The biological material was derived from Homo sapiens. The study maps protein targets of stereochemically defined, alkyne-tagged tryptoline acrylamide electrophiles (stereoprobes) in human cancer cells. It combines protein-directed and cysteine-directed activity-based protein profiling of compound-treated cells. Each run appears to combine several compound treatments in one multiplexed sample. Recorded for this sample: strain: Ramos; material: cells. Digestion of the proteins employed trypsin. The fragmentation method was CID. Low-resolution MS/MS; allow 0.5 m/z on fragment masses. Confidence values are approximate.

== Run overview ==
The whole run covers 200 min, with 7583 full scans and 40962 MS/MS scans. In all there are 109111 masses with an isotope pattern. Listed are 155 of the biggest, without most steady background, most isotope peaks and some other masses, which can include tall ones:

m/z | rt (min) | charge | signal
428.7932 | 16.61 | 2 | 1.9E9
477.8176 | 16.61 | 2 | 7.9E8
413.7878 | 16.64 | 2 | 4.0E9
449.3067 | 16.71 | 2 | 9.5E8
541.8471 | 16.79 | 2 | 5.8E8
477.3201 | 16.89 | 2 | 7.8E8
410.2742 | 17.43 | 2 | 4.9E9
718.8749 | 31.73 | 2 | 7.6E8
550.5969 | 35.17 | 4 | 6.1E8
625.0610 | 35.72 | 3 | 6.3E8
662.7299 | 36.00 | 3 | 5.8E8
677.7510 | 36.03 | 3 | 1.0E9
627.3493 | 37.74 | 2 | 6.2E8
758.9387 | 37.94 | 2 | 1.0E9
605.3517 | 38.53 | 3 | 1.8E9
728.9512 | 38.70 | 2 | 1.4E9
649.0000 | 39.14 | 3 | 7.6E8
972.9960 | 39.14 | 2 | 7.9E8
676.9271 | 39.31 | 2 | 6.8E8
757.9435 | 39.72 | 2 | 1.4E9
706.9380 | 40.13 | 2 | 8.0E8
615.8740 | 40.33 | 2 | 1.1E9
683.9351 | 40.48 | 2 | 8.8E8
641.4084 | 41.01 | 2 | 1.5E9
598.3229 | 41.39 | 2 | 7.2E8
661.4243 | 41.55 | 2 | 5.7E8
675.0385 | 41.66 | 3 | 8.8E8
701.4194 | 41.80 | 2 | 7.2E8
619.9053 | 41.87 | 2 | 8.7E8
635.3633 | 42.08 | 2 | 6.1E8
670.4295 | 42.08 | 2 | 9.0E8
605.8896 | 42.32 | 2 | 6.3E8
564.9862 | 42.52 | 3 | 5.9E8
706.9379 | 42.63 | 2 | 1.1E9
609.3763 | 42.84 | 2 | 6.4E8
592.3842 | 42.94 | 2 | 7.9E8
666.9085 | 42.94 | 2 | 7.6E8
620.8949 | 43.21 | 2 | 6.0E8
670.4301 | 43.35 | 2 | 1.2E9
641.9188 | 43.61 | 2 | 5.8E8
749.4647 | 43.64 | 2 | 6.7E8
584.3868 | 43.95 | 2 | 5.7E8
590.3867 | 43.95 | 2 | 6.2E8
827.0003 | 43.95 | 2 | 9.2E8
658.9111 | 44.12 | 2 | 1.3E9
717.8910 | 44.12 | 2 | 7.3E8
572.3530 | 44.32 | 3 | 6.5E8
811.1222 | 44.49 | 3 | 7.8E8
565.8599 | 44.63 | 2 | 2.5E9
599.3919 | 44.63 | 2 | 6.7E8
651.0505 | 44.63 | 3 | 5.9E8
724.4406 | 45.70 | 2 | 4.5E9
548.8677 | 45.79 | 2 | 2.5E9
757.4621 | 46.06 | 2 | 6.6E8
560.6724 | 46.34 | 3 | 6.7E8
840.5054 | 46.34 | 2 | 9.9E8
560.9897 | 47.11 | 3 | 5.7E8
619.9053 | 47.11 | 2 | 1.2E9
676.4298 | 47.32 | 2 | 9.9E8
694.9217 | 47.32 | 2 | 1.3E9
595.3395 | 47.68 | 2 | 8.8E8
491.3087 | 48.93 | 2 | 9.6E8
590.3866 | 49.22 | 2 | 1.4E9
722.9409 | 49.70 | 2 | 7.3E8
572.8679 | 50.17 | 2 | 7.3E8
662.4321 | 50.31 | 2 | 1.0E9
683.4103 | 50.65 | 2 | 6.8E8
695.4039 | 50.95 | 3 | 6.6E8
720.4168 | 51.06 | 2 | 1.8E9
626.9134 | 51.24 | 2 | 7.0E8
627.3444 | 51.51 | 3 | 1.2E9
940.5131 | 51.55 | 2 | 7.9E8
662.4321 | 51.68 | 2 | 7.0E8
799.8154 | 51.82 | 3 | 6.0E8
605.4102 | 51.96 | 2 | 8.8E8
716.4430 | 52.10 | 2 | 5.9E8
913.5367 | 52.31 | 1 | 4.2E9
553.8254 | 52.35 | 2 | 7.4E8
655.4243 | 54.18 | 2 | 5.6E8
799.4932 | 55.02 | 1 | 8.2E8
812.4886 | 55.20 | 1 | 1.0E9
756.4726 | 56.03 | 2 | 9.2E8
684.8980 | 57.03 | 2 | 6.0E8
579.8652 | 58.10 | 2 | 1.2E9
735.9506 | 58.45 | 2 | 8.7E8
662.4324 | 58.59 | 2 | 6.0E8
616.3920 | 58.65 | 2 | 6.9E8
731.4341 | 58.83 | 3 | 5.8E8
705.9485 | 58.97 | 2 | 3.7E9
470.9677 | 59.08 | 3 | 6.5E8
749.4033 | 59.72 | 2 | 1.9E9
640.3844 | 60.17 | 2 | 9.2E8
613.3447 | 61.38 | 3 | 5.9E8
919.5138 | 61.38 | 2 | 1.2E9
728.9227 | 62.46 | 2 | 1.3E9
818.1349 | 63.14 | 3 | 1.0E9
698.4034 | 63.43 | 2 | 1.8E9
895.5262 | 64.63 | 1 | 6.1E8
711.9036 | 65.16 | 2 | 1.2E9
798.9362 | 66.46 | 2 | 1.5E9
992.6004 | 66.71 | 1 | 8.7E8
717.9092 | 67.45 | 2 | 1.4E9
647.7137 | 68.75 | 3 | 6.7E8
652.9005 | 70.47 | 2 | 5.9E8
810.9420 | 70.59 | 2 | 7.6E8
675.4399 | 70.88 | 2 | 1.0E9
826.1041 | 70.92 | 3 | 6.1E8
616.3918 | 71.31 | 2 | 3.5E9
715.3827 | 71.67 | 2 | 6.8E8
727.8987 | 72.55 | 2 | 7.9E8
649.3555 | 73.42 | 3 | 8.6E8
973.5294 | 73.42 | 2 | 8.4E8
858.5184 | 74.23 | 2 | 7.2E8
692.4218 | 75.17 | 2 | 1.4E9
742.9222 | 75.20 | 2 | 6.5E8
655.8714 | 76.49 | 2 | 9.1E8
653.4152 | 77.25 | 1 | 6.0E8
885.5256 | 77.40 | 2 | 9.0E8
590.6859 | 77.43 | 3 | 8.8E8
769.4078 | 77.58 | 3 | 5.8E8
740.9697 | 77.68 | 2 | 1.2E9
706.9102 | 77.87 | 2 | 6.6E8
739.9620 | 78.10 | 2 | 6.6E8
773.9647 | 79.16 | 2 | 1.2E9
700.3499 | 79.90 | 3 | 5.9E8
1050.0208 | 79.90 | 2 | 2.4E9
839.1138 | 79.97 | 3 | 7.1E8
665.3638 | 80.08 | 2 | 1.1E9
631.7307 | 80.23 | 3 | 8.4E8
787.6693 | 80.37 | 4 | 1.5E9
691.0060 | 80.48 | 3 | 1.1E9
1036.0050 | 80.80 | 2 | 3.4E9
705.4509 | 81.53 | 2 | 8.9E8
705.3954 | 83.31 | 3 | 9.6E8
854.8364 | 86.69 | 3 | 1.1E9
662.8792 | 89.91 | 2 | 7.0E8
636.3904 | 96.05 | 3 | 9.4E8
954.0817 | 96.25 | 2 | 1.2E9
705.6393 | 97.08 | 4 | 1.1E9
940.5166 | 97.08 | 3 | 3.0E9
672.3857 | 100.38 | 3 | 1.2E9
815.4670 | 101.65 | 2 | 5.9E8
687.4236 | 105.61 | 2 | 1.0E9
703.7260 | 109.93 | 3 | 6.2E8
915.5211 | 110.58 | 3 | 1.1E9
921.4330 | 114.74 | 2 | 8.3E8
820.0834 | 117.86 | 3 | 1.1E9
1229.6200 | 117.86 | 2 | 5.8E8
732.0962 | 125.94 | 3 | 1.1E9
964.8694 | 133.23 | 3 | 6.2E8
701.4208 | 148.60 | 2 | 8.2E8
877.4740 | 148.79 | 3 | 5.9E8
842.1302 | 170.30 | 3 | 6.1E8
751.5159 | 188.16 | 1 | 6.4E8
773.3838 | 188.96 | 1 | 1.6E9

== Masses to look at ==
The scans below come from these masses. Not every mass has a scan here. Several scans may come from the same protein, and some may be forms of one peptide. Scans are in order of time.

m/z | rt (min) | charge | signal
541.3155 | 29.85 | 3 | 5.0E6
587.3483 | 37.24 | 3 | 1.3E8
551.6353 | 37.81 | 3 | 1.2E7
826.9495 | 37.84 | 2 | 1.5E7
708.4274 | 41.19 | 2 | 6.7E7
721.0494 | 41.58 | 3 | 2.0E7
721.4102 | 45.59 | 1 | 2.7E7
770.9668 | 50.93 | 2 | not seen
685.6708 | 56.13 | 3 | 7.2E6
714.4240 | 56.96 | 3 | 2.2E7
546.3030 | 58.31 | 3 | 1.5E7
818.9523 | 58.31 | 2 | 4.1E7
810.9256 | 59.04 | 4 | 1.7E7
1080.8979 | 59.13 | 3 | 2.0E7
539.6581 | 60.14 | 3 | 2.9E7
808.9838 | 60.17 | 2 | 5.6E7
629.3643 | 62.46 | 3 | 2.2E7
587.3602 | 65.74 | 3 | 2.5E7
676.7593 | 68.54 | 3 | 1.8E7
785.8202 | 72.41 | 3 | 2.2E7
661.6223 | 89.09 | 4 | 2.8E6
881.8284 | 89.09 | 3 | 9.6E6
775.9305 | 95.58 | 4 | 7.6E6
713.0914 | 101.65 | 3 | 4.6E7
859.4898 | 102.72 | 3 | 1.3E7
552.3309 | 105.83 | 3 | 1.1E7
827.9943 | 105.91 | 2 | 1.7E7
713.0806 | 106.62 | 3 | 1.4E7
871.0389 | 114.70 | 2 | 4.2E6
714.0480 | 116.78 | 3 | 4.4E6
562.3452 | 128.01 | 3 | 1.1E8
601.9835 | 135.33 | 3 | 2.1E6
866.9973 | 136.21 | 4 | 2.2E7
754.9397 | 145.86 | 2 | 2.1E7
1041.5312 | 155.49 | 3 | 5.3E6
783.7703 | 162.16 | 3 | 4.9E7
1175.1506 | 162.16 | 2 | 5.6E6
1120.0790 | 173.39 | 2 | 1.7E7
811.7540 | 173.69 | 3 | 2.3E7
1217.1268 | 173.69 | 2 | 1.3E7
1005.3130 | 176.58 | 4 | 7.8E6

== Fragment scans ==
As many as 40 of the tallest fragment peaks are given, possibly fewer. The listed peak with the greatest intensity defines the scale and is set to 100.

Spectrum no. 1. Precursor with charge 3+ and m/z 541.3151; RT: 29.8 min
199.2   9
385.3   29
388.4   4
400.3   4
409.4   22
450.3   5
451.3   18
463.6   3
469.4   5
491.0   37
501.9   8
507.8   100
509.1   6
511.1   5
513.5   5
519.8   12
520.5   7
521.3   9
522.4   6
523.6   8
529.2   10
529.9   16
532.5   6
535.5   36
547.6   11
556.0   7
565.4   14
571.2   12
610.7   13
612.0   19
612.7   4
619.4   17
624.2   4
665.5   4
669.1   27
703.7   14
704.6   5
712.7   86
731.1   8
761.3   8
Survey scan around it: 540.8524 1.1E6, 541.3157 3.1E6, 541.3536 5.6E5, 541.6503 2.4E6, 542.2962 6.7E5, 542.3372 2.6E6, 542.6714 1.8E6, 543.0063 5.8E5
Plausible peptides:
1. TPSNELYK[TMTpro]PLR | confident
Source protein: Programmed cell death 6-interacting protein (PDCD6IP, Q8WUM4)
What each peak is: 507.8 -> y10+++, 712.7 -> y9++, 491.0 -> y5++, 535.5 -> precursor-H2O+++, 385.3 -> y3, 669.1 -> y8++, 409.4 -> y4++, 612.0 -> y7++, 619.4 -> b8++, 547.6 -> y6++, 529.2 -> b5, 199.2 -> b2, 761.3 -> y10++, 400.3 -> b4

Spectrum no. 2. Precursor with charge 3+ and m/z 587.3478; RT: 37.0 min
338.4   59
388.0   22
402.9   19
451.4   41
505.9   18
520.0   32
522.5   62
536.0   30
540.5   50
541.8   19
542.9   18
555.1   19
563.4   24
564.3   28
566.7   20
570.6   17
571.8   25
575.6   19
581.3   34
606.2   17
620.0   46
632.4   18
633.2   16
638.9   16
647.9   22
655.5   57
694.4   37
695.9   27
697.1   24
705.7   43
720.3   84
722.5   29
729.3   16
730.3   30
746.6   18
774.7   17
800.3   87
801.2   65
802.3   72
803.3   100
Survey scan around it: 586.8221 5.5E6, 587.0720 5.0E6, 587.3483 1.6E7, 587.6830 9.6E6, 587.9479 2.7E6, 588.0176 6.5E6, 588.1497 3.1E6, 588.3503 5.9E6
Plausible peptides:
1. [TMTpro]-RVDEAYSLAK[TMTpro] | confident
Source protein: Rotatin (RTTN, Q86VV8)
What each peak is: 522.5 -> y2, 338.4 -> b3++, 655.5 -> b9++, 620.0 -> b8++, 451.4 -> y1, 520.0 -> b6++, 722.5 -> y4, 563.4 -> b7++, 402.9 -> b4++

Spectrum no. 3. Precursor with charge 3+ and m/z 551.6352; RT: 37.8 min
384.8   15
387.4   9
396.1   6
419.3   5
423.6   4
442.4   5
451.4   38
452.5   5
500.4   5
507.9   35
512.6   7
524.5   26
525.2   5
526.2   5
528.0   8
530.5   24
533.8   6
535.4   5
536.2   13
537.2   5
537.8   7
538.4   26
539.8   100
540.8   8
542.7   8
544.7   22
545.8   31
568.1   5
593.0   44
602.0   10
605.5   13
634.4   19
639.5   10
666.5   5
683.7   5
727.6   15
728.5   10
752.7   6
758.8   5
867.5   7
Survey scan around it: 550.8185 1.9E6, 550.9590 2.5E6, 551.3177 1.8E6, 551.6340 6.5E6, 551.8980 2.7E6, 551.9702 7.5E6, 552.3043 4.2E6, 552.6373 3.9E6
Plausible peptides:
1. [TMTpro]-SVNFDM[Oxidation]TSK[TMTpro] | confident
Source protein: Programmed cell death 6-interacting protein (PDCD6IP, Q8WUM4)
What each peak is: 593.0 -> b8-H2O++, 451.4 -> y1, 507.9 -> b6++, 545.8 -> precursor-H2O+++, 538.4 -> y2, 384.8 -> y4-H2O++, 605.5 -> b3, 602.0 -> b8++, 639.5 -> y3, 867.5 -> b5, 452.5 -> y1 M+1

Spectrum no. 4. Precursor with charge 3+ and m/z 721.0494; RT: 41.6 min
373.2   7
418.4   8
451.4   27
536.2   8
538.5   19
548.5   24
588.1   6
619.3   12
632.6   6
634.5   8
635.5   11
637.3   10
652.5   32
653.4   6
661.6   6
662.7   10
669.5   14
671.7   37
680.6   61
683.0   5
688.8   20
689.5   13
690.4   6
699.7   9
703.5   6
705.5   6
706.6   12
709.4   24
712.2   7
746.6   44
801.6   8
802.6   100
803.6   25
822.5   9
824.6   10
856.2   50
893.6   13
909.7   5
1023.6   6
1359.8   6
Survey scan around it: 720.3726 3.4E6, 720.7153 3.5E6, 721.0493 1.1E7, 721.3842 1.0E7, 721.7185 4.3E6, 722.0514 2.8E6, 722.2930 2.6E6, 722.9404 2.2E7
Plausible peptides:
1. [TMTpro]-AGQAGLPC[Carbamidomethyl]DYTANSK[TMTpro] | confident
Source protein: Major centromere autoantigen B (CENPB, P07199)
What each peak is: 802.6 -> b6, 680.6 -> y9++, 856.2 -> b14++, 746.6 -> b12-H2O++, 652.5 -> y3, 451.4 -> y1, 803.6 -> b6 M+1, 538.5 -> y2, 669.5 -> b10++, 893.6 -> y14++, 689.5 -> b5, 635.5 -> y3-NH3, 824.6 -> y5, 634.5 -> y3-H2O, 653.4 -> y3 M+1, 588.1 -> b9++, 661.6 -> a5, 705.5 -> y4-H2O, 690.4 -> b5 M+1, 632.6 -> b4, 1359.8 -> y9

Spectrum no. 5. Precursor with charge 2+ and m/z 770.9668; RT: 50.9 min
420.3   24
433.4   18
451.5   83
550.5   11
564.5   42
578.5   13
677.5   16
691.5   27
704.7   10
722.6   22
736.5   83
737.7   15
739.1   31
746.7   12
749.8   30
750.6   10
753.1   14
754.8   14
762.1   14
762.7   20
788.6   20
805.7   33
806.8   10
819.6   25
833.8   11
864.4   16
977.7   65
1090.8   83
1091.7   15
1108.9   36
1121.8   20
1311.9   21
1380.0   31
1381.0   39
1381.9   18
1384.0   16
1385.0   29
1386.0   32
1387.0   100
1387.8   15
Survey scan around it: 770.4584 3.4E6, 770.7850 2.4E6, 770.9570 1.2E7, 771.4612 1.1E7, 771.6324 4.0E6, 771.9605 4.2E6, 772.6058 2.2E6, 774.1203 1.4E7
Plausible peptides:
1. [TMTpro]-DSALQSALK[TMTpro] | confident
Source protein: Pentatricopeptide repeat-containing protein 1, mitochondrial (PTCD1, O75127)
What each peak is: 451.5 -> y1, 1090.8 -> b8, 977.7 -> b7, 564.5 -> y2, 691.5 -> b4, 819.6 -> b5, 420.3 -> b1, 722.6 -> y4, 1121.8 -> y8, 433.4 -> y1-H2O, 1091.7 -> b8 M+1, 762.1 -> precursor-H2O++, 578.5 -> b3, 550.5 -> a3

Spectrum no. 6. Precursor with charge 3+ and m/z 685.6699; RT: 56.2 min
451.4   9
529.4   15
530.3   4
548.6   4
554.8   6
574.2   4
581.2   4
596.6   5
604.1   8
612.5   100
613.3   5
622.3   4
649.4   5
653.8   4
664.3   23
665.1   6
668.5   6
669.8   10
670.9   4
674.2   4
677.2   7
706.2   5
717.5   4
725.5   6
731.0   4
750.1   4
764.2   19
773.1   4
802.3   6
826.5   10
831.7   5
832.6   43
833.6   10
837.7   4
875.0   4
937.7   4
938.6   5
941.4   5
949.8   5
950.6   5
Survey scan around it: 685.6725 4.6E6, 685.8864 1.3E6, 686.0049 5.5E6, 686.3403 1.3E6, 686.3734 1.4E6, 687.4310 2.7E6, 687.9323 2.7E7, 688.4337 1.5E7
Plausible peptides:
1. [TMTpro]-DALLDPNWHC[Carbamidomethyl]PPC[Carbamidomethyl]R | probable
Source protein: Cell division cycle-associated protein 7 (CDCA7, Q9BWT1)
What each peak is: 612.5 -> y9++, 832.6 -> b5, 764.2 -> b10++, 529.4 -> y4, 833.6 -> b5 M+1, 826.5 -> y6, 669.8 -> y10++, 717.5 -> b4, 530.3 -> y4 M+1

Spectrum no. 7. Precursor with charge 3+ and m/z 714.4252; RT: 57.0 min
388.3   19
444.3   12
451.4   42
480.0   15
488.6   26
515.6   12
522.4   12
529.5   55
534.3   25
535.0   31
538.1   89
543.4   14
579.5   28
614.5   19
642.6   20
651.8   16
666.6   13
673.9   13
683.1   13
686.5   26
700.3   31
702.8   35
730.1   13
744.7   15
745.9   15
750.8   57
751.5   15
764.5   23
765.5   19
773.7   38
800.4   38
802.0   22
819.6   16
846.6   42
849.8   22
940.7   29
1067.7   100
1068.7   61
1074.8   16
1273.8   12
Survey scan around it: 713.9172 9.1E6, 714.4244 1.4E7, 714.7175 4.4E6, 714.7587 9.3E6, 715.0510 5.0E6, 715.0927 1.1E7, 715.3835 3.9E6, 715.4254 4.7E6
Plausible peptides:
1. NSEIVVK[TMTpro]PNLEYK[TMTpro] | confident
Source protein: Pseudouridylate synthase PUS7L (PUS7L, Q9H0K6)
What each peak is: 1067.7 -> y6, 538.1 -> b7++, 1068.7 -> y6 M+1, 750.8 -> y7++, 451.4 -> y1, 800.4 -> y8++, 700.3 -> b10++, 534.3 -> y6++, 764.5 -> b11++, 849.8 -> y9++, 642.6 -> b6, 614.5 -> y2, 1074.8 -> b7, 543.4 -> b5, 444.3 -> b4

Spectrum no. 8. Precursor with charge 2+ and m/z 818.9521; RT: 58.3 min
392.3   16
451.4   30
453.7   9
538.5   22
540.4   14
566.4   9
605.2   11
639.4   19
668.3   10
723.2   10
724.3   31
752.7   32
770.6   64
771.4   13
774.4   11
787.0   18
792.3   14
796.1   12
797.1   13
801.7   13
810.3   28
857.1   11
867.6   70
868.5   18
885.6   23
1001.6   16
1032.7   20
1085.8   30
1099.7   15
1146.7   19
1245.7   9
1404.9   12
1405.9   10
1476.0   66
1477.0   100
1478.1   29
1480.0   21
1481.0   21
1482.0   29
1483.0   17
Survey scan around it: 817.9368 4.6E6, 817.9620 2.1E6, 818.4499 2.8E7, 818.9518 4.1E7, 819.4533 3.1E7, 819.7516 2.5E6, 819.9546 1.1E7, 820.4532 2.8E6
Relative to scan 3, the neutral mass is about 15.99 Da lighter. Recurring here: scan 3's b5, y1, y2 and y3.
Plausible peptides:
1. [TMTpro]-SVNFDMTSK[TMTpro] | confident
Source protein: Programmed cell death 6-interacting protein (PDCD6IP, Q8WUM4)
What each peak is: 867.6 -> b5, 770.6 -> y4, 752.7 -> b4, 451.4 -> y1, 810.3 -> precursor-H2O++, 885.6 -> y5, 538.5 -> y2, 1032.7 -> y6, 639.4 -> y3, 1146.7 -> y7, 392.3 -> b1, 1099.7 -> b7, 771.4 -> y4 M+1, 1245.7 -> y8

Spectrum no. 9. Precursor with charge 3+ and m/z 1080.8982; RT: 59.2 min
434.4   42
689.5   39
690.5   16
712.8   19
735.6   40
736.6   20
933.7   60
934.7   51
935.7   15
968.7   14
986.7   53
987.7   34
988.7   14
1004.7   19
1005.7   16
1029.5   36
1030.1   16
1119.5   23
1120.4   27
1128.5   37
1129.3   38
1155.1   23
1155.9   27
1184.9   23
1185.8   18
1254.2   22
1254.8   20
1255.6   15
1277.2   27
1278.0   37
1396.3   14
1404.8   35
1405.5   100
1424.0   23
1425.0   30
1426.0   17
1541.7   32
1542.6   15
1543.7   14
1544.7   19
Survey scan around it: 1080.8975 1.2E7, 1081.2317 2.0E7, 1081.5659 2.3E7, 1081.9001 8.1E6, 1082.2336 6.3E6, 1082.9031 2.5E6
Plausible peptides:
1. [TMTpro]-EPSAPSIPTPAYQSSPAGGHAPTPPTPAPR | probable
Source protein: Programmed cell death 6-interacting protein (PDCD6IP, Q8WUM4)
What each peak is: 933.7 -> y9, 986.7 -> b7, 434.4 -> b1, 735.6 -> y7, 689.5 -> b4, 1128.5 -> y23++, 1029.5 -> y21++, 987.7 -> b7 M+1, 1424.0 -> y15, 1119.5 -> b20++ or y23-H2O++, 1184.9 -> y24++ or b9, 736.6 -> y7 M+1, 1004.7 -> y10, 712.8 -> y15++, 690.5 -> b4 M+1, 968.7 -> b7-H2O

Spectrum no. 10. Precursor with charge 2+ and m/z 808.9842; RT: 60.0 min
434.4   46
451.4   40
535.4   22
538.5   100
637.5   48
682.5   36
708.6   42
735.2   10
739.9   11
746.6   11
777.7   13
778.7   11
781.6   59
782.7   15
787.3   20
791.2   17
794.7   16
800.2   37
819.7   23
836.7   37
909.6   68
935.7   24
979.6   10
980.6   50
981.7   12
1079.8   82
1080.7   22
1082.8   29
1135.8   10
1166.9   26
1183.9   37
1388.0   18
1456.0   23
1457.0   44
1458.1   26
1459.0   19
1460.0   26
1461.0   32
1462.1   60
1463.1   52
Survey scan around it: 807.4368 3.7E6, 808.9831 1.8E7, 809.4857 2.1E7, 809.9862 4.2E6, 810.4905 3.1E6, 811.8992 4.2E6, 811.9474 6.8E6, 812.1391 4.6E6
Plausible peptides:
1. [TMTpro]-ETFVQAVSK[TMTpro] | confident
Source protein: Condensin-2 complex subunit G2 (NCAPG2, Q86XI2)
What each peak is: 538.5 -> y2, 1079.8 -> b7, 909.6 -> b5, 781.6 -> b4, 980.6 -> b6, 637.5 -> y3, 434.4 -> b1, 708.6 -> y4, 451.4 -> y1, 800.2 -> precursor-H2O++, 1183.9 -> y8, 836.7 -> y5, 682.5 -> b3, 1082.8 -> y7, 1166.9 -> b8 or y8-NH3, 935.7 -> y6, 819.7 -> y5-NH3, 535.4 -> b2, 1080.7 -> b7 M+1, 782.7 -> b4 M+1, 981.7 -> b6 M+1

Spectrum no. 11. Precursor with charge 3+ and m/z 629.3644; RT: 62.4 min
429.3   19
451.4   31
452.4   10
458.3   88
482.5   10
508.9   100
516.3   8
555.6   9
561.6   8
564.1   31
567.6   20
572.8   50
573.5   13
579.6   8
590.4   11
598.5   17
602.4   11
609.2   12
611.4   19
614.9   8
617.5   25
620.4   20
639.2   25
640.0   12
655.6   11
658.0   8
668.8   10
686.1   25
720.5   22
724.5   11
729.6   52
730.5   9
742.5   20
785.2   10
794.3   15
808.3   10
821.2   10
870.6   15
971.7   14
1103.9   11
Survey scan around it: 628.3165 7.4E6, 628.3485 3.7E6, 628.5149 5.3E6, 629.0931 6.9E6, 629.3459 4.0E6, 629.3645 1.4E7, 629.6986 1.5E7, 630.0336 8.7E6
Plausible peptides:
1. ADLESLLQTPGGK[TMTpro]PR | confident
Source protein: Condensin-2 complex subunit G2 (NCAPG2, Q86XI2)
What each peak is: 508.9 -> y7++, 729.6 -> y11++, 572.8 -> y8++, 686.1 -> y10++, 742.5 -> b7, 567.6 -> y13+++, 429.3 -> b4, 611.4 -> b6-H2O, 794.3 -> y12++, 870.6 -> b8, 971.7 -> b9, 724.5 -> b7-H2O, 808.3 -> b13++, 516.3 -> b5

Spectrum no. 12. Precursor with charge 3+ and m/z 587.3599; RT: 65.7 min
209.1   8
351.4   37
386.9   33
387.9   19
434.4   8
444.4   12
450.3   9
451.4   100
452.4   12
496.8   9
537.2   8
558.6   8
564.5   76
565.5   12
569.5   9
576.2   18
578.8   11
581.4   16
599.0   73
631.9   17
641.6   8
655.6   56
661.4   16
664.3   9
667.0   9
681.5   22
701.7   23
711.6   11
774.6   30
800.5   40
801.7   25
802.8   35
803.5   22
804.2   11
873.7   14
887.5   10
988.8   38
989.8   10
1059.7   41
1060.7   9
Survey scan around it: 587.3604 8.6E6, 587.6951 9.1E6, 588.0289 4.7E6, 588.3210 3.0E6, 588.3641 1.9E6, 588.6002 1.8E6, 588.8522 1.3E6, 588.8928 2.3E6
Plausible peptides:
1. [TMTpro]-EINLVDAHLK[TMTpro] | confident
Source protein: B- and T-lymphocyte attenuator (BTLA, Q7Z6A9)
What each peak is: 451.4 -> y1, 564.5 -> y2, 599.0 -> b8++, 655.6 -> b9++, 1059.7 -> b7, 988.8 -> b6, 351.4 -> y3++, 386.9 -> y4++, 774.6 -> b4, 701.7 -> y3, 661.4 -> b3, 581.4 -> precursor-H2O+++, 873.7 -> b5, 452.4 -> y1 M+1, 444.4 -> y5++, 565.5 -> y2 M+1, 887.5 -> y5, 989.8 -> b6 M+1, 1060.7 -> b7 M+1, 664.3 -> y9++, 434.4 -> b1 or y1-NH3

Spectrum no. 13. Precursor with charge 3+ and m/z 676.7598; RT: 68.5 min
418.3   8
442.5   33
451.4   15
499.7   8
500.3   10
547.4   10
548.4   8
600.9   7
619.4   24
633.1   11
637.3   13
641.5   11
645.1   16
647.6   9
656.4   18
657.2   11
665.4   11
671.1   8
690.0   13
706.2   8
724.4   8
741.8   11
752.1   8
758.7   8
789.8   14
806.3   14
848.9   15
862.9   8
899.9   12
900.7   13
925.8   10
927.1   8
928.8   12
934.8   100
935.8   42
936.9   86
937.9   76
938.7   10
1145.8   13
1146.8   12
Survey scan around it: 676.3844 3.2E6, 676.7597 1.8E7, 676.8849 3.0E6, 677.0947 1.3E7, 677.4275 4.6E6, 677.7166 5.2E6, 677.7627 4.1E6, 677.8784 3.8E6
Plausible peptides:
1. [TMTpro]-LEAEGLIDK[TMTpro]K[TMTpro] | confident
Source protein: Zinc finger protein 608 (ZNF608, Q9ULD9)
What each peak is: 442.5 -> y2++, 451.4 -> y1, 806.3 -> y9++, 789.8 -> b9++, 1145.8 -> b8, 1146.8 -> b8 M+1, 641.5 -> y6++, 741.8 -> y8++, 547.4 -> b2, 671.1 -> precursor-H2O+++, 706.2 -> y7++, 418.3 -> b1

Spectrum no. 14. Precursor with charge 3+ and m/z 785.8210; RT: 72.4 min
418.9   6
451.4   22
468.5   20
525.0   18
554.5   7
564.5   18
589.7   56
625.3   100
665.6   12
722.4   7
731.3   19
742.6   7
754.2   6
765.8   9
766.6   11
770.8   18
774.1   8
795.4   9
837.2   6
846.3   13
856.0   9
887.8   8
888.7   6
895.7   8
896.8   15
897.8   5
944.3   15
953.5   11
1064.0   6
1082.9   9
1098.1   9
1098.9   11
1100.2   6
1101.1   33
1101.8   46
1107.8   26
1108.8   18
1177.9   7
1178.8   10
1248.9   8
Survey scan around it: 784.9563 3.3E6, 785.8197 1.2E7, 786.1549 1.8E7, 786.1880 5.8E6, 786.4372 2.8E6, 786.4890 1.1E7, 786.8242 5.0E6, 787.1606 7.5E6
Plausible peptides:
1. [TMTpro]-K[TMTpro]VVLEAPDETTLK[TMTpro] | confident
Source protein: Putative peptidyl-tRNA hydrolase PTRHD1 (PTRHD1, Q6GMV3)
What each peak is: 625.3 -> b6++, 589.7 -> b5++ or y8++, 1107.8 -> y7, 451.4 -> y1, 468.5 -> b3++, 731.3 -> b8++, 564.5 -> y2, 1108.8 -> y7 M+1, 525.0 -> b4++, 944.3 -> b12-H2O++, 896.8 -> b11++, 846.3 -> b10++, 665.6 -> y3, 766.6 -> y4, 953.5 -> b12++, 1178.8 -> y8, 795.4 -> b9++, 887.8 -> b11-H2O++, 895.7 -> y5, 1248.9 -> b6, 554.5 -> y7++, 1177.9 -> b5, 418.9 -> b2++, 837.2 -> b10-H2O++

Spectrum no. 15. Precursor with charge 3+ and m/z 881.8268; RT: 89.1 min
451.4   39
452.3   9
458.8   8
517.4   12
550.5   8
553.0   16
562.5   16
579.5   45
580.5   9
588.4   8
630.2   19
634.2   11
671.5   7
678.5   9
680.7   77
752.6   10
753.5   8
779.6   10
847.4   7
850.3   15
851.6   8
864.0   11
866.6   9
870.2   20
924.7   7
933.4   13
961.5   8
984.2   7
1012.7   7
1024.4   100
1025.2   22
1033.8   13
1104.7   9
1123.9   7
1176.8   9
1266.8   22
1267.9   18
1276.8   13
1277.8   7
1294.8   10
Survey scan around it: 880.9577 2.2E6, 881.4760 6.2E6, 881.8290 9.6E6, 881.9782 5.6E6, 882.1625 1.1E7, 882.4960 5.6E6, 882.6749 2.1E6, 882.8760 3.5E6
Plausible peptides:
1. [TMTpro]-VASVDSAVAATTPTSMATVQK[TMTpro] | confident
Source protein: Protein CUSTOS (CUSTOS, Q96C57)
What each peak is: 1024.4 -> b19-H2O++, 680.7 -> b12-H2O++, 579.5 -> y2, 451.4 -> y1, 1266.8 -> y9, 630.2 -> b11-H2O++, 1267.9 -> y9 M+1, 553.0 -> b9++, 562.5 -> b3, 1276.8 -> b11, 933.4 -> b17++, 1033.8 -> b8, 517.4 -> b8++, 634.2 -> y9++, 779.6 -> y4, 1104.7 -> b9, 452.3 -> y1 M+1, 580.5 -> y2 M+1, 678.5 -> y3, 588.4 -> b10++, 1277.8 -> b11 M+1

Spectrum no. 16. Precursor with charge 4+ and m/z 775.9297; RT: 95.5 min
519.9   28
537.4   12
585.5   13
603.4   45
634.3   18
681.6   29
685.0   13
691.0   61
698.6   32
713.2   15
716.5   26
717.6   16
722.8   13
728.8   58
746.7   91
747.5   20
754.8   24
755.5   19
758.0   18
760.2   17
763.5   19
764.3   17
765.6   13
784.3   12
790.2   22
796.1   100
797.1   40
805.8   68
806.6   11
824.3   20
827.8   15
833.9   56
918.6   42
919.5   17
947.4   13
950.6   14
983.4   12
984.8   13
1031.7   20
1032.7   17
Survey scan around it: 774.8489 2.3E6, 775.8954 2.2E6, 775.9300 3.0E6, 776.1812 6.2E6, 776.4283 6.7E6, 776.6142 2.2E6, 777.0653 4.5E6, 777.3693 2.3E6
Plausible peptides:
1. [TMTpro]-K[TMTpro]VSDVEELTPPEHLSDLPPFSR | confident
Source protein: Condensin-2 complex subunit G2 (NCAPG2, Q86XI2)
What each peak is: 796.1 -> b16+++, 746.7 -> y13++, 805.8 -> b9++, 691.0 -> b13+++, 728.8 -> b14+++, 833.9 -> b17+++, 603.4 -> y5, 918.6 -> y8, 716.5 -> y6, 1031.7 -> y9, 919.5 -> y8 M+1, 717.6 -> y6 M+1

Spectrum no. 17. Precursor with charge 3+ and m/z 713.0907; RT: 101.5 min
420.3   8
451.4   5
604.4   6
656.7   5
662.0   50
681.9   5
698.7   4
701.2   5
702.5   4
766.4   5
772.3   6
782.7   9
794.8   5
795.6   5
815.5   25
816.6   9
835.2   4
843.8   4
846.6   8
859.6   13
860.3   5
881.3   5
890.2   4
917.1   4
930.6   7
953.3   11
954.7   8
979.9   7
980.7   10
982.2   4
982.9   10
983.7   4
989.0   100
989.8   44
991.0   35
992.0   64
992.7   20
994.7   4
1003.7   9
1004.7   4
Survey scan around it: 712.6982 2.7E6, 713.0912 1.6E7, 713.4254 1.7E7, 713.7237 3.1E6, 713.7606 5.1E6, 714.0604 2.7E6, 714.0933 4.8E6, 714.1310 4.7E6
Plausible peptides:
1. [TMTpro]-DELLK[TMTpro]DLQQSIAR | confident
Source protein: Programmed cell death 6-interacting protein (PDCD6IP, Q8WUM4)
What each peak is: 662.0 -> b6++, 815.5 -> y7, 859.6 -> y12++, 816.6 -> y7 M+1, 782.7 -> b8++, 420.3 -> b1, 846.6 -> b9++, 930.6 -> y8, 604.4 -> b5++, 681.9 -> y9++, 702.5 -> y6, 982.2 -> b12++, 890.2 -> b10++

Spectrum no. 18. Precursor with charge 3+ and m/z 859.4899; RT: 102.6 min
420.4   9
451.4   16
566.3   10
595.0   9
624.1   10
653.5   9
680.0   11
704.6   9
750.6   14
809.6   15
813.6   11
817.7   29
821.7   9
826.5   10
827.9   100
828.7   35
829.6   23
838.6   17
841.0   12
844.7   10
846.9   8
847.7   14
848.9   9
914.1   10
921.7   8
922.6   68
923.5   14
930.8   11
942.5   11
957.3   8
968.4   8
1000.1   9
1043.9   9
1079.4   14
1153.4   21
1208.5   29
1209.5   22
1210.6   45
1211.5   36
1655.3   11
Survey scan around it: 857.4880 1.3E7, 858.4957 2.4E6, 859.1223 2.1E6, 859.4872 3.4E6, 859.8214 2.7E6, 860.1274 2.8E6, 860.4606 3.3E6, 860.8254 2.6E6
Plausible peptides:
1. [TMTpro]-DC[Carbamidomethyl]GLGDPQVASELLLK[TMTpro]PR | probable
Source protein: Pentatricopeptide repeat-containing protein 1, mitochondrial (PTCD1, O75127)
What each peak is: 827.9 -> y12++, 922.6 -> b6, 817.7 -> y4, 1153.4 -> b16++, 923.5 -> b6 M+1, 1079.4 -> y17++, 750.6 -> b4, 930.8 -> y5, 1655.3 -> y12, 914.1 -> y14++, 624.1 -> b9++, 1043.9 -> y6, 420.4 -> b1, 704.6 -> y3

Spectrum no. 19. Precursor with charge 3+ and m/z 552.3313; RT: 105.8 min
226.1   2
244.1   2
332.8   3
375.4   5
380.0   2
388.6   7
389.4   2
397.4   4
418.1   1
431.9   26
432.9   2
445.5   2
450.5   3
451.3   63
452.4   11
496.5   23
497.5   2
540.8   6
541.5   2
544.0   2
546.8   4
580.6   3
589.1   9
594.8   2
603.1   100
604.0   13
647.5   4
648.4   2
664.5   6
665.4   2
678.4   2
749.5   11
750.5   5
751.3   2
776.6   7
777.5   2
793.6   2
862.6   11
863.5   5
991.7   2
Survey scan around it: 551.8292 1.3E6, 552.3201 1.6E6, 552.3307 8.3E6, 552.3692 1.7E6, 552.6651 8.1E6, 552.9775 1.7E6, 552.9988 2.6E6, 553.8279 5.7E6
Plausible peptides:
1. [TMTpro]-IMEAIENVK[TMTpro] | confident
Source protein: Pseudouridylate synthase PUS7L (PUS7L, Q9H0K6)
What each peak is: 603.1 -> b8++, 451.3 -> y1, 431.9 -> b5++, 496.5 -> b6++, 749.5 -> b4, 862.6 -> b5, 452.4 -> y1 M+1, 776.6 -> y4-NH3, 664.5 -> y3, 375.4 -> b4++, 863.5 -> b5 M+1, 750.5 -> b4 M+1, 647.5 -> y3-NH3, 397.4 -> y4++, 332.8 -> y3++, 665.4 -> y3 M+1, 678.4 -> b3, 793.6 -> y4, 777.5 -> y4-NH3 M+1, 648.4 -> y3-NH3 M+1, 991.7 -> b6

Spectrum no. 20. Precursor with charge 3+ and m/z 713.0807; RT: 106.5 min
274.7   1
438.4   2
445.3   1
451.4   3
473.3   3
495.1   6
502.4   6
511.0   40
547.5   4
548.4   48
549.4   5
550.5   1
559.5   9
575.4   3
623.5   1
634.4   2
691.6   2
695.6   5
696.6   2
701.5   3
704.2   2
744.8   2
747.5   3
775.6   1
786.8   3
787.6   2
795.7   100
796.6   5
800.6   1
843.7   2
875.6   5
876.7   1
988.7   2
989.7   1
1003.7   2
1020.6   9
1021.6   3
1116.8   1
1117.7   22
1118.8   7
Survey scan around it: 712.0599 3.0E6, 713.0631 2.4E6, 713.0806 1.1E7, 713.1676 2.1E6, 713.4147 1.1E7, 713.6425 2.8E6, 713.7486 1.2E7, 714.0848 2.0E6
Plausible peptides:
1. [TMTpro]-ISEIQLEPNNFPK[TMTpro] | confident
Source protein: Pseudouridylate synthase PUS7L (PUS7L, Q9H0K6)
What each peak is: 795.7 -> b11++, 548.4 -> y2, 511.0 -> y6++, 1117.7 -> b7, 1020.6 -> y6, 559.5 -> b7++, 1118.8 -> b7 M+1, 495.1 -> b6++, 549.4 -> y2 M+1, 875.6 -> b5, 695.6 -> y3, 575.4 -> y7++, 451.4 -> y1, 747.5 -> b4, 1021.6 -> y6 M+1, 988.7 -> b6, 696.6 -> y3 M+1, 989.7 -> b6 M+1, 876.7 -> b5 M+1

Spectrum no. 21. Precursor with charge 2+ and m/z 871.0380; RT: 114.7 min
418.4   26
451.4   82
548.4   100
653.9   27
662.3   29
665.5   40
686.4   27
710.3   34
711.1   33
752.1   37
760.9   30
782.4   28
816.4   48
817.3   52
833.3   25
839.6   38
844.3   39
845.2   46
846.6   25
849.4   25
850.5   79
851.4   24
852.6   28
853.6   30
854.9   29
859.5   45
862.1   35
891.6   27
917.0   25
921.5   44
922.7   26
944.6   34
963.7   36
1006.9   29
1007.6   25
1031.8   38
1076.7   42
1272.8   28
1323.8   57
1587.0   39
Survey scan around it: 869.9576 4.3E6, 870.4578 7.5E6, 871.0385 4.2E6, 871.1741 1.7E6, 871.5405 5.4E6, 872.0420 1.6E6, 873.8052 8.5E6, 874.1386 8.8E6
Plausible peptides:
1. [TMTpro]-LSTEDILTLK[TMTpro] | confident
Source protein: Rotatin (RTTN, Q86VV8)
What each peak is: 451.4 -> y1, 850.5 -> b5, 1323.8 -> y9, 1076.7 -> b7, 665.5 -> y3, 963.7 -> b6, 862.1 -> precursor-H2O++, 662.3 -> y9++, 1272.8 -> b9-H2O, 891.6 -> y5, 418.4 -> b1, 851.4 -> b5 M+1

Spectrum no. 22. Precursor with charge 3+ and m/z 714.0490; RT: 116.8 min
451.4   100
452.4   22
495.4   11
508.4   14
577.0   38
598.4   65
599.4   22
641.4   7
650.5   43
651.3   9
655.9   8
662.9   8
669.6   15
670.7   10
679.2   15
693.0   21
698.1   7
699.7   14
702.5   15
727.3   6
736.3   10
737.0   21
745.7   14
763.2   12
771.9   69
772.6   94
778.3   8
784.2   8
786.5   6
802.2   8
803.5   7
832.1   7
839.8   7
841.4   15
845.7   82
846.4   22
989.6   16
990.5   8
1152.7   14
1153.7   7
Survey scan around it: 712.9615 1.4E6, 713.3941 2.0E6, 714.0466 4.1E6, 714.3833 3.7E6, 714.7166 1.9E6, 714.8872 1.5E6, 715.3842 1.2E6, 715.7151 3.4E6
Plausible peptides:
1. [TMTpro]-LAN[Deamidated]QAADYFGDAFK[TMTpro] | likely
2. [TMTpro]-LANQ[Deamidated]AADYFGDAFK[TMTpro] | unlikely
Localization is not certain.
Source protein: Programmed cell death 6-interacting protein (PDCD6IP, Q8WUM4)
What each peak is (top candidate): 451.4 -> y1, 845.7 -> b13++, 771.9 -> b12++, 598.4 -> y2, 650.5 -> b9++, 577.0 -> b8++, 599.4 -> y2 M+1, 452.4 -> y1 M+1, 989.6 -> b7, 841.4 -> y5, 679.2 -> b10++, 669.6 -> y3 or y9++, 1152.7 -> b8, 763.2 -> b12-H2O++, 495.4 -> b7++, 736.3 -> b11++, 990.5 -> b7 M+1, 641.4 -> b9-H2O++, 1153.7 -> b8 M+1, 803.5 -> b5, 786.5 -> b5-NH3

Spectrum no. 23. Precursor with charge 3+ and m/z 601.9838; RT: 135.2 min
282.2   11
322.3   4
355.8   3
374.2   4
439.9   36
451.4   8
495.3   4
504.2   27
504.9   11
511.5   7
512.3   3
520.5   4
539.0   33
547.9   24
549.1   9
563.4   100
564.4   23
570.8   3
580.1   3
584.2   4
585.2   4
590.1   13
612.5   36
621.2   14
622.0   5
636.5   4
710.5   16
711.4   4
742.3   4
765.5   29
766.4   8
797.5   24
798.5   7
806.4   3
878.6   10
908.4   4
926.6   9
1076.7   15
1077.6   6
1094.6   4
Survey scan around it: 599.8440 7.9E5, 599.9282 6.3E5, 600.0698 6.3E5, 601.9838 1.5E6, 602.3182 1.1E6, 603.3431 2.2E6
Plausible peptides:
1. [TMTpro]-LMSELESFPGSFR | confident
Source protein: Cell division cycle-associated protein 7 (CDCA7, Q9BWT1)
What each peak is: 563.4 -> y5, 612.5 -> b8-H2O++, 439.9 -> b5++, 539.0 -> b7-H2O++, 765.5 -> b4, 504.2 -> b6++, 797.5 -> y7, 547.9 -> b7++, 564.4 -> y5 M+1, 710.5 -> y6, 1076.7 -> b7-H2O, 621.2 -> b8++, 282.2 -> y5++, 878.6 -> b5, 926.6 -> y8, 766.4 -> b4 M+1, 798.5 -> y7 M+1, 511.5 -> y9-H2O++, 1077.6 -> b7-H2O M+1, 711.4 -> y6 M+1, 520.5 -> y9++, 636.5 -> b3, 1094.6 -> b7, 322.3 -> y2, 355.8 -> y6++

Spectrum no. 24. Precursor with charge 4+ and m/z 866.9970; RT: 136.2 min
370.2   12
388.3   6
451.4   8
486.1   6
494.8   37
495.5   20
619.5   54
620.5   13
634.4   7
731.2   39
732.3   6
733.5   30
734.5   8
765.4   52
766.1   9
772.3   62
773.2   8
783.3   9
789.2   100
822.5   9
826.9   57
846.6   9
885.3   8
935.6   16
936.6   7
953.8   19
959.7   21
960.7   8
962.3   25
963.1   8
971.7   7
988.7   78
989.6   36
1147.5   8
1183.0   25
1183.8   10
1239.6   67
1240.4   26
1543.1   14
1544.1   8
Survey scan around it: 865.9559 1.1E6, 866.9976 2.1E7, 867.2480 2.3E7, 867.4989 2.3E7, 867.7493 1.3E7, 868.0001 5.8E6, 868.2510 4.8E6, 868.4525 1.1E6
Plausible peptides:
1. [TMTpro]-DTIVLLC[Trioxidation]K[TMTpro]PEPELNAAIPSANPAK[TMTpro] | possible
Source protein: Programmed cell death 6-interacting protein (PDCD6IP, Q8WUM4), if the peptide is right
What each peak is: 988.7 -> y7, 1239.6 -> b17++, 772.3 -> b8++, 619.5 -> y3, 494.8 -> y7++, 989.6 -> y7 M+1, 733.5 -> y4 or b4, 962.3 -> y16++, 1183.0 -> b16++, 959.7 -> b6, 1543.1 -> b8, 620.5 -> y3 M+1, 846.6 -> b5, 1147.5 -> b15++, 960.7 -> b6 M+1, 451.4 -> y1, 1544.1 -> b8 M+1, 885.3 -> b10++, 971.7 -> y7-NH3, 634.4 -> b3

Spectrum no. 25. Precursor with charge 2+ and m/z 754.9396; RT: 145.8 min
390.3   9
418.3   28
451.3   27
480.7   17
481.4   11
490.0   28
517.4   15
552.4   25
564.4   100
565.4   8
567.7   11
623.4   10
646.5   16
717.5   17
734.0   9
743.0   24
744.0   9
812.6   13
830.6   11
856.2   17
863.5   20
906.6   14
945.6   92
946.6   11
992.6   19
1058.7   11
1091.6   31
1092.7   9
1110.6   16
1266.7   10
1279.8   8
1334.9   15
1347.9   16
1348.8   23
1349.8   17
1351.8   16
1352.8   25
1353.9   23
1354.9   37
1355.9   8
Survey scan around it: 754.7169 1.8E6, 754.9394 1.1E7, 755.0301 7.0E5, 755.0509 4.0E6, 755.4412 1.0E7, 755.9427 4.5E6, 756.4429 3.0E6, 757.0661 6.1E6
Plausible peptides:
1. [TMTpro]-LVEALDLFER | confident
Source protein: Pentatricopeptide repeat-containing protein 1, mitochondrial (PTCD1, O75127)
What each peak is: 564.4 -> y4, 945.6 -> b6, 1091.6 -> y9, 418.3 -> b1, 451.3 -> y3, 863.5 -> y7, 992.6 -> y8, 717.5 -> b4, 646.5 -> b3, 1334.9 -> b9, 517.4 -> b2, 812.6 -> b5-H2O, 1058.7 -> b7, 946.6 -> b6 M+1, 830.6 -> b5, 1092.7 -> y9 M+1, 390.3 -> a1, 565.4 -> y4 M+1

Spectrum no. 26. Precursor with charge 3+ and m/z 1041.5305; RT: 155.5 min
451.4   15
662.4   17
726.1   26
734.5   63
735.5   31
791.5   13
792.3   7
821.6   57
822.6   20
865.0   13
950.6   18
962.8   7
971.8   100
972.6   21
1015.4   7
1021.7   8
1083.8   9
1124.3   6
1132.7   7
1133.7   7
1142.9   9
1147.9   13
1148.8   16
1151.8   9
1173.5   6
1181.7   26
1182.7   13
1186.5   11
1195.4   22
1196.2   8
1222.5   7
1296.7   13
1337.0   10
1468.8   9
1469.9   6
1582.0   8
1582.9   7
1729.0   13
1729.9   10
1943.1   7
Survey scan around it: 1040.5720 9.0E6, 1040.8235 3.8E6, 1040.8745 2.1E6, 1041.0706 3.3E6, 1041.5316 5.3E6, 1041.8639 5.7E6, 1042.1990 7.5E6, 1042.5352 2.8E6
Plausible peptides:
1. [TMTpro]-DLEPSDATYTALFNVC[Carbamidomethyl]AESPWK[TMTpro] | confident
Source protein: Pentatricopeptide repeat-containing protein 1, mitochondrial (PTCD1, O75127)
What each peak is: 971.8 -> b15++, 734.5 -> y3, 821.6 -> y4, 735.5 -> y3 M+1, 726.1 -> b11-H2O++, 1181.7 -> y7, 1195.4 -> b19++, 822.6 -> y4 M+1, 950.6 -> y5, 662.4 -> b3, 451.4 -> y1, 791.5 -> b12++, 865.0 -> b13++, 1729.0 -> b13, 1296.7 -> b9, 1337.0 -> b21++, 1729.9 -> b13 M+1, 1142.9 -> b18-H2O++, 1151.8 -> b18++, 1468.8 -> b11, 1021.7 -> y6, 1582.0 -> b12, 1582.9 -> b12 M+1, 1133.7 -> b8, 962.8 -> b15-H2O++, 1173.5 -> y18-H2O++, 1469.9 -> b11 M+1

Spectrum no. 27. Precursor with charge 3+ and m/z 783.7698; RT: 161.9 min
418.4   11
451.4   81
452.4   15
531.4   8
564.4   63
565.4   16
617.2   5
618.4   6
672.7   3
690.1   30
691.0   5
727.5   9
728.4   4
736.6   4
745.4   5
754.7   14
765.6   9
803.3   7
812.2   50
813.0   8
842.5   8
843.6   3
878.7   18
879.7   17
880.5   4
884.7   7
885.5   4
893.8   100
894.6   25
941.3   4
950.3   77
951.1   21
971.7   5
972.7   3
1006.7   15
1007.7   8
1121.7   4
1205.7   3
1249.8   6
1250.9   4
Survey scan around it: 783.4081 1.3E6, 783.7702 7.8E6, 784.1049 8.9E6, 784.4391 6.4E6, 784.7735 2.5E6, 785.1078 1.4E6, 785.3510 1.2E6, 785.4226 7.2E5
Plausible peptides:
1. [TMTpro]-ILSFIQDQEEDYLK[TMTpro] | confident
Source protein: Condensin-2 complex subunit G2 (NCAPG2, Q86XI2)
What each peak is: 893.8 -> b12++, 451.4 -> y1, 950.3 -> b13++, 564.4 -> y2, 812.2 -> b11++, 690.1 -> b9++, 878.7 -> b5, 565.4 -> y2 M+1, 452.4 -> y1 M+1, 1006.7 -> b6, 754.7 -> b10++, 418.4 -> b1, 765.6 -> b4, 727.5 -> y3, 531.4 -> b2, 842.5 -> y4, 1007.7 -> b6 M+1, 884.7 -> b12-H2O++, 618.4 -> b3, 1249.8 -> b8, 971.7 -> y5, 728.4 -> y3 M+1, 736.6 -> y9++, 1121.7 -> b7, 1250.9 -> b8 M+1, 972.7 -> y5 M+1, 843.6 -> y4 M+1, 672.7 -> y8++

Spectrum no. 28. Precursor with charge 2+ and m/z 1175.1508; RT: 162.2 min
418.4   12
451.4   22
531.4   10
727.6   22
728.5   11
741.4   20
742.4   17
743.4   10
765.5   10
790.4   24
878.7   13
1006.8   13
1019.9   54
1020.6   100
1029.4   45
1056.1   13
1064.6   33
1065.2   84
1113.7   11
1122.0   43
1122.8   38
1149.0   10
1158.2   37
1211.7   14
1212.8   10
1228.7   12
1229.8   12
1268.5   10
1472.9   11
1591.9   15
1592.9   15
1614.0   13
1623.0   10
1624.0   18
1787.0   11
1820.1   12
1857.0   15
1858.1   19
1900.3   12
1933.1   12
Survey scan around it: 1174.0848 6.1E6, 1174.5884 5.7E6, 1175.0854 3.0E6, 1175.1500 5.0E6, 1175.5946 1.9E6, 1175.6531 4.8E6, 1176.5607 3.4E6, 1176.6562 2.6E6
Same neutral mass as scan 27, at another charge and at about the same time. The peaks in common include that scan's b1, b2, b4, b5, b6, y1 and y3.
Plausible peptides:
1. [TMTpro]-ILSFIQDQEEDYLK[TMTpro] | confident
Source protein: Condensin-2 complex subunit G2 (NCAPG2, Q86XI2)
What each peak is: 451.4 -> y1, 727.6 -> y3, 1211.7 -> y7-NH3, 878.7 -> b5, 1006.8 -> b6, 418.4 -> b1, 1228.7 -> y7, 728.5 -> y3 M+1, 531.4 -> b2, 1623.0 -> b11, 1212.8 -> y7-NH3 M+1, 765.5 -> b4

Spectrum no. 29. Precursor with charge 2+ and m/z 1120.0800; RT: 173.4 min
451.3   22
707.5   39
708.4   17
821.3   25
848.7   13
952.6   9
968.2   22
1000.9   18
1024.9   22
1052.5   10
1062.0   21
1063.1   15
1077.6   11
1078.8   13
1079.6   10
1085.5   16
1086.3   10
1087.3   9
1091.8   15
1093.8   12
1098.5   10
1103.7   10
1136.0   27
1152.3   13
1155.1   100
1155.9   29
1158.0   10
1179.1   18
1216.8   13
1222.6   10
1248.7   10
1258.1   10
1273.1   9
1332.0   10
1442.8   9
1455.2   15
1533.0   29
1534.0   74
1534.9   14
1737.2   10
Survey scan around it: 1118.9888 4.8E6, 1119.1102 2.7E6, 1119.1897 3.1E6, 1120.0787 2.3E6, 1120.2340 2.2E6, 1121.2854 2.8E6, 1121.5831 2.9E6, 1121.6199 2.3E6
Plausible peptides:
1. [TMTpro]-EASDPFSLNELLDELSR | possible
Source protein: Condensin-2 complex subunit G2 (NCAPG2, Q86XI2), if the peptide is right
What each peak is: 707.5 -> b4, 1533.0 -> y13, 708.4 -> b4 M+1, 1248.7 -> b9-NH3

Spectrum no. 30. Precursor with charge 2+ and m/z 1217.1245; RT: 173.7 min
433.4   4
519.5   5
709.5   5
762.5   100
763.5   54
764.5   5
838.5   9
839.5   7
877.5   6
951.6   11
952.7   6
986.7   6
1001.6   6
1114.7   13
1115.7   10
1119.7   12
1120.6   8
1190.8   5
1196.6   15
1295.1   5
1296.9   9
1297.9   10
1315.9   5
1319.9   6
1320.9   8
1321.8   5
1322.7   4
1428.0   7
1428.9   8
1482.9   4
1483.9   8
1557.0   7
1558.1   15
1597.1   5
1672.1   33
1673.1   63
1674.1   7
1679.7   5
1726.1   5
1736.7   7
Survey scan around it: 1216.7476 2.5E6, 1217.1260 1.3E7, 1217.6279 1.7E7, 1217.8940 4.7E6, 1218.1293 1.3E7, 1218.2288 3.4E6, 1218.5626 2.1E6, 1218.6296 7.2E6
Plausible peptides:
1. [TMTpro]-QFEELYSLLEDPYPMVR | confident
Source protein: Condensin-2 complex subunit G2 (NCAPG2, Q86XI2)
What each peak is: 762.5 -> y6, 763.5 -> y6 M+1, 1672.1 -> b11, 1114.7 -> b6, 1119.7 -> y9, 951.6 -> b5, 1115.7 -> b6 M+1, 1297.9 -> b8-NH3, 1296.9 -> b8-H2O, 838.5 -> b4, 1120.6 -> y9 M+1, 1557.0 -> b10, 1428.0 -> b9, 1319.9 -> y11, 952.7 -> b5 M+1, 877.5 -> y7, 709.5 -> b3, 433.4 -> b1, 1482.9 -> y12

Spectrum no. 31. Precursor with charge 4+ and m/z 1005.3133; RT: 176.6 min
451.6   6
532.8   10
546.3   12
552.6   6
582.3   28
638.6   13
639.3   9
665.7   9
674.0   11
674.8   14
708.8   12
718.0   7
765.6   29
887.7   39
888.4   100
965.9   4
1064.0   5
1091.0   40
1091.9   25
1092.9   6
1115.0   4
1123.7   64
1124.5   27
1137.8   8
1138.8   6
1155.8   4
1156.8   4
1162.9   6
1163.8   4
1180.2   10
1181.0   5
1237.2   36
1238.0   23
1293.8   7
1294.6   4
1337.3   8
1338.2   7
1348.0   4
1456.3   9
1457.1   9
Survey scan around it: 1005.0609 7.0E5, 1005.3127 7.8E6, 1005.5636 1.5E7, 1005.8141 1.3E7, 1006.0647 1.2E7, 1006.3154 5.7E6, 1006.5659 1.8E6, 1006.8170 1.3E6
Plausible peptides:
1. [TMTpro]-EATTLAN[Deamidated]GVLASLNLPAAIEDVSGDTVPQSILTK[TMTpro] | unlikely
Source protein: Programmed cell death 6-interacting protein (PDCD6IP, Q8WUM4), if the peptide is right
What each peak is: 1091.0 -> y7, 887.7 -> b15++, 1091.9 -> y7 M+1, 638.6 -> b10++, 546.3 -> y7++, 674.0 -> b11++, 665.7 -> y3, 451.6 -> y1, 1162.9 -> b9, 1064.0 -> b19++, 1163.8 -> b9 M+1

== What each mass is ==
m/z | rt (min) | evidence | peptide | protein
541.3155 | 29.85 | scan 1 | TPSNELYK[TMTpro]PLR | PDCD6IP
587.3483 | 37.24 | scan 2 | [TMTpro]-RVDEAYSLAK[TMTpro] | RTTN
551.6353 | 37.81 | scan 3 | [TMTpro]-SVNFDM[Oxidation]TSK[TMTpro] | PDCD6IP
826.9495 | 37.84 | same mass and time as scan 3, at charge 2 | [TMTpro]-SVNFDM[Oxidation]TSK[TMTpro] | PDCD6IP
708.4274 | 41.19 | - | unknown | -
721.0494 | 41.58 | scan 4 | [TMTpro]-AGQAGLPC[Carbamidomethyl]DYTANSK[TMTpro] | CENPB
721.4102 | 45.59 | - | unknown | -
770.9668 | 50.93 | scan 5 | [TMTpro]-DSALQSALK[TMTpro] | PTCD1
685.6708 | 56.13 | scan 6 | [TMTpro]-DALLDPNWHC[Carbamidomethyl]PPC[Carbamidomethyl]R | CDCA7
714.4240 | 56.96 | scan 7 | NSEIVVK[TMTpro]PNLEYK[TMTpro] | PUS7L
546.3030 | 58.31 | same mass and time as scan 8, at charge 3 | [TMTpro]-SVNFDMTSK[TMTpro] | PDCD6IP
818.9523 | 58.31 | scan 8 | [TMTpro]-SVNFDMTSK[TMTpro] | PDCD6IP
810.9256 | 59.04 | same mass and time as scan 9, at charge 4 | [TMTpro]-EPSAPSIPTPAYQSSPAGGHAPTPPTPAPR | PDCD6IP
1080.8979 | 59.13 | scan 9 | [TMTpro]-EPSAPSIPTPAYQSSPAGGHAPTPPTPAPR | PDCD6IP
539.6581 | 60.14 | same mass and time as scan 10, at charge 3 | [TMTpro]-ETFVQAVSK[TMTpro] | NCAPG2
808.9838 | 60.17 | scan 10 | [TMTpro]-ETFVQAVSK[TMTpro] | NCAPG2
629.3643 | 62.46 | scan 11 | ADLESLLQTPGGK[TMTpro]PR | NCAPG2
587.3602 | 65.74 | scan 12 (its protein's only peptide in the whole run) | [TMTpro]-EINLVDAHLK[TMTpro] | BTLA (rests on one peptide)
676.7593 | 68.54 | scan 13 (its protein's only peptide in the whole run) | [TMTpro]-LEAEGLIDK[TMTpro]K[TMTpro] | ZNF608 (rests on one peptide)
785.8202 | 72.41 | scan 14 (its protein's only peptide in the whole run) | [TMTpro]-K[TMTpro]VVLEAPDETTLK[TMTpro] | PTRHD1 (rests on one peptide)
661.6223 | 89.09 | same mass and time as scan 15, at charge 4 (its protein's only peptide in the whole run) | [TMTpro]-VASVDSAVAATTPTSMATVQK[TMTpro] | CUSTOS (rests on one peptide)
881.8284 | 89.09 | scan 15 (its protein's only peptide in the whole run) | [TMTpro]-VASVDSAVAATTPTSMATVQK[TMTpro] | CUSTOS (rests on one peptide)
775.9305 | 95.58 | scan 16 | [TMTpro]-K[TMTpro]VSDVEELTPPEHLSDLPPFSR | NCAPG2
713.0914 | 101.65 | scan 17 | [TMTpro]-DELLK[TMTpro]DLQQSIAR | PDCD6IP
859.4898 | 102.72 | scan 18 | [TMTpro]-DC[Carbamidomethyl]GLGDPQVASELLLK[TMTpro]PR | PTCD1
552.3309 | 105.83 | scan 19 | [TMTpro]-IMEAIENVK[TMTpro] | PUS7L
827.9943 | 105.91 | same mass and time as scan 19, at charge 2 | [TMTpro]-IMEAIENVK[TMTpro] | PUS7L
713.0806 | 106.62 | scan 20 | [TMTpro]-ISEIQLEPNNFPK[TMTpro] | PUS7L
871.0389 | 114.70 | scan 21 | [TMTpro]-LSTEDILTLK[TMTpro] | RTTN
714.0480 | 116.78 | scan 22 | [TMTpro]-LAN[Deamidated]QAADYFGDAFK[TMTpro] (site uncertain) | PDCD6IP
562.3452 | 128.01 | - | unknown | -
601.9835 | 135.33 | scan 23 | [TMTpro]-LMSELESFPGSFR | CDCA7
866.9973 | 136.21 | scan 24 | [TMTpro]-DTIVLLC[Trioxidation]K[TMTpro]PEPELNAAIPSANPAK[TMTpro] (only a guess) | PDCD6IP, if the peptide is right
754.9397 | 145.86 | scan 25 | [TMTpro]-LVEALDLFER | PTCD1
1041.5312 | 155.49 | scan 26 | [TMTpro]-DLEPSDATYTALFNVC[Carbamidomethyl]AESPWK[TMTpro] | PTCD1
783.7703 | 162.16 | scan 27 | [TMTpro]-ILSFIQDQEEDYLK[TMTpro] | NCAPG2
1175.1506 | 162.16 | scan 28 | [TMTpro]-ILSFIQDQEEDYLK[TMTpro] | NCAPG2
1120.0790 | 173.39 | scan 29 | [TMTpro]-EASDPFSLNELLDELSR (uncertain) | NCAPG2, if the peptide is right
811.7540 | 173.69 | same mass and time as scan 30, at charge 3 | [TMTpro]-QFEELYSLLEDPYPMVR | NCAPG2
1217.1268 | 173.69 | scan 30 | [TMTpro]-QFEELYSLLEDPYPMVR | NCAPG2
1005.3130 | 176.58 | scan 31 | [TMTpro]-EATTLAN[Deamidated]GVLASLNLPAAIEDVSGDTVPQSILTK[TMTpro] (only a guess) | PDCD6IP, if the peptide is right

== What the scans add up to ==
- Scans 1, 3, 8, 9, 17 and 22: 5 peptides of Programmed cell death 6-interacting protein (PDCD6IP, Q8WUM4). These scans cover residues 216-229, 479-489, 575-583 and 703-745 of its 868 residues. Scans 24 and 31 may belong here too.
- Scans 2 and 21: 2 peptides of Rotatin (RTTN, Q86VV8). These scans cover residues 1055-1064 and 2188-2197 of its 2226 residues.
- Scans 5, 18, 25 and 26: 4 peptides of Pentatricopeptide repeat-containing protein 1, mitochondrial (PTCD1, O75127). These scans cover residues 152-161, 203-233 and 331-348 of its 700 residues.
- Scans 6 and 23: 2 peptides of Cell division cycle-associated protein 7 (CDCA7, Q9BWT1). These scans cover residues 132-144 and 311-324 of its 371 residues.
- Scans 7, 19 and 20: 3 peptides of Pseudouridylate synthase PUS7L (PUS7L, Q9H0K6). These scans cover residues 57-69, 192-204 and 413-421 of its 701 residues.
- Scans 10, 11, 16, 27, 28 and 30: 5 peptides of Condensin-2 complex subunit G2 (NCAPG2, Q86XI2). These scans cover residues 5-13, 377-393, 797-811, 858-871 and 1025-1046 of its 1143 residues. Scan 29 may belong here too.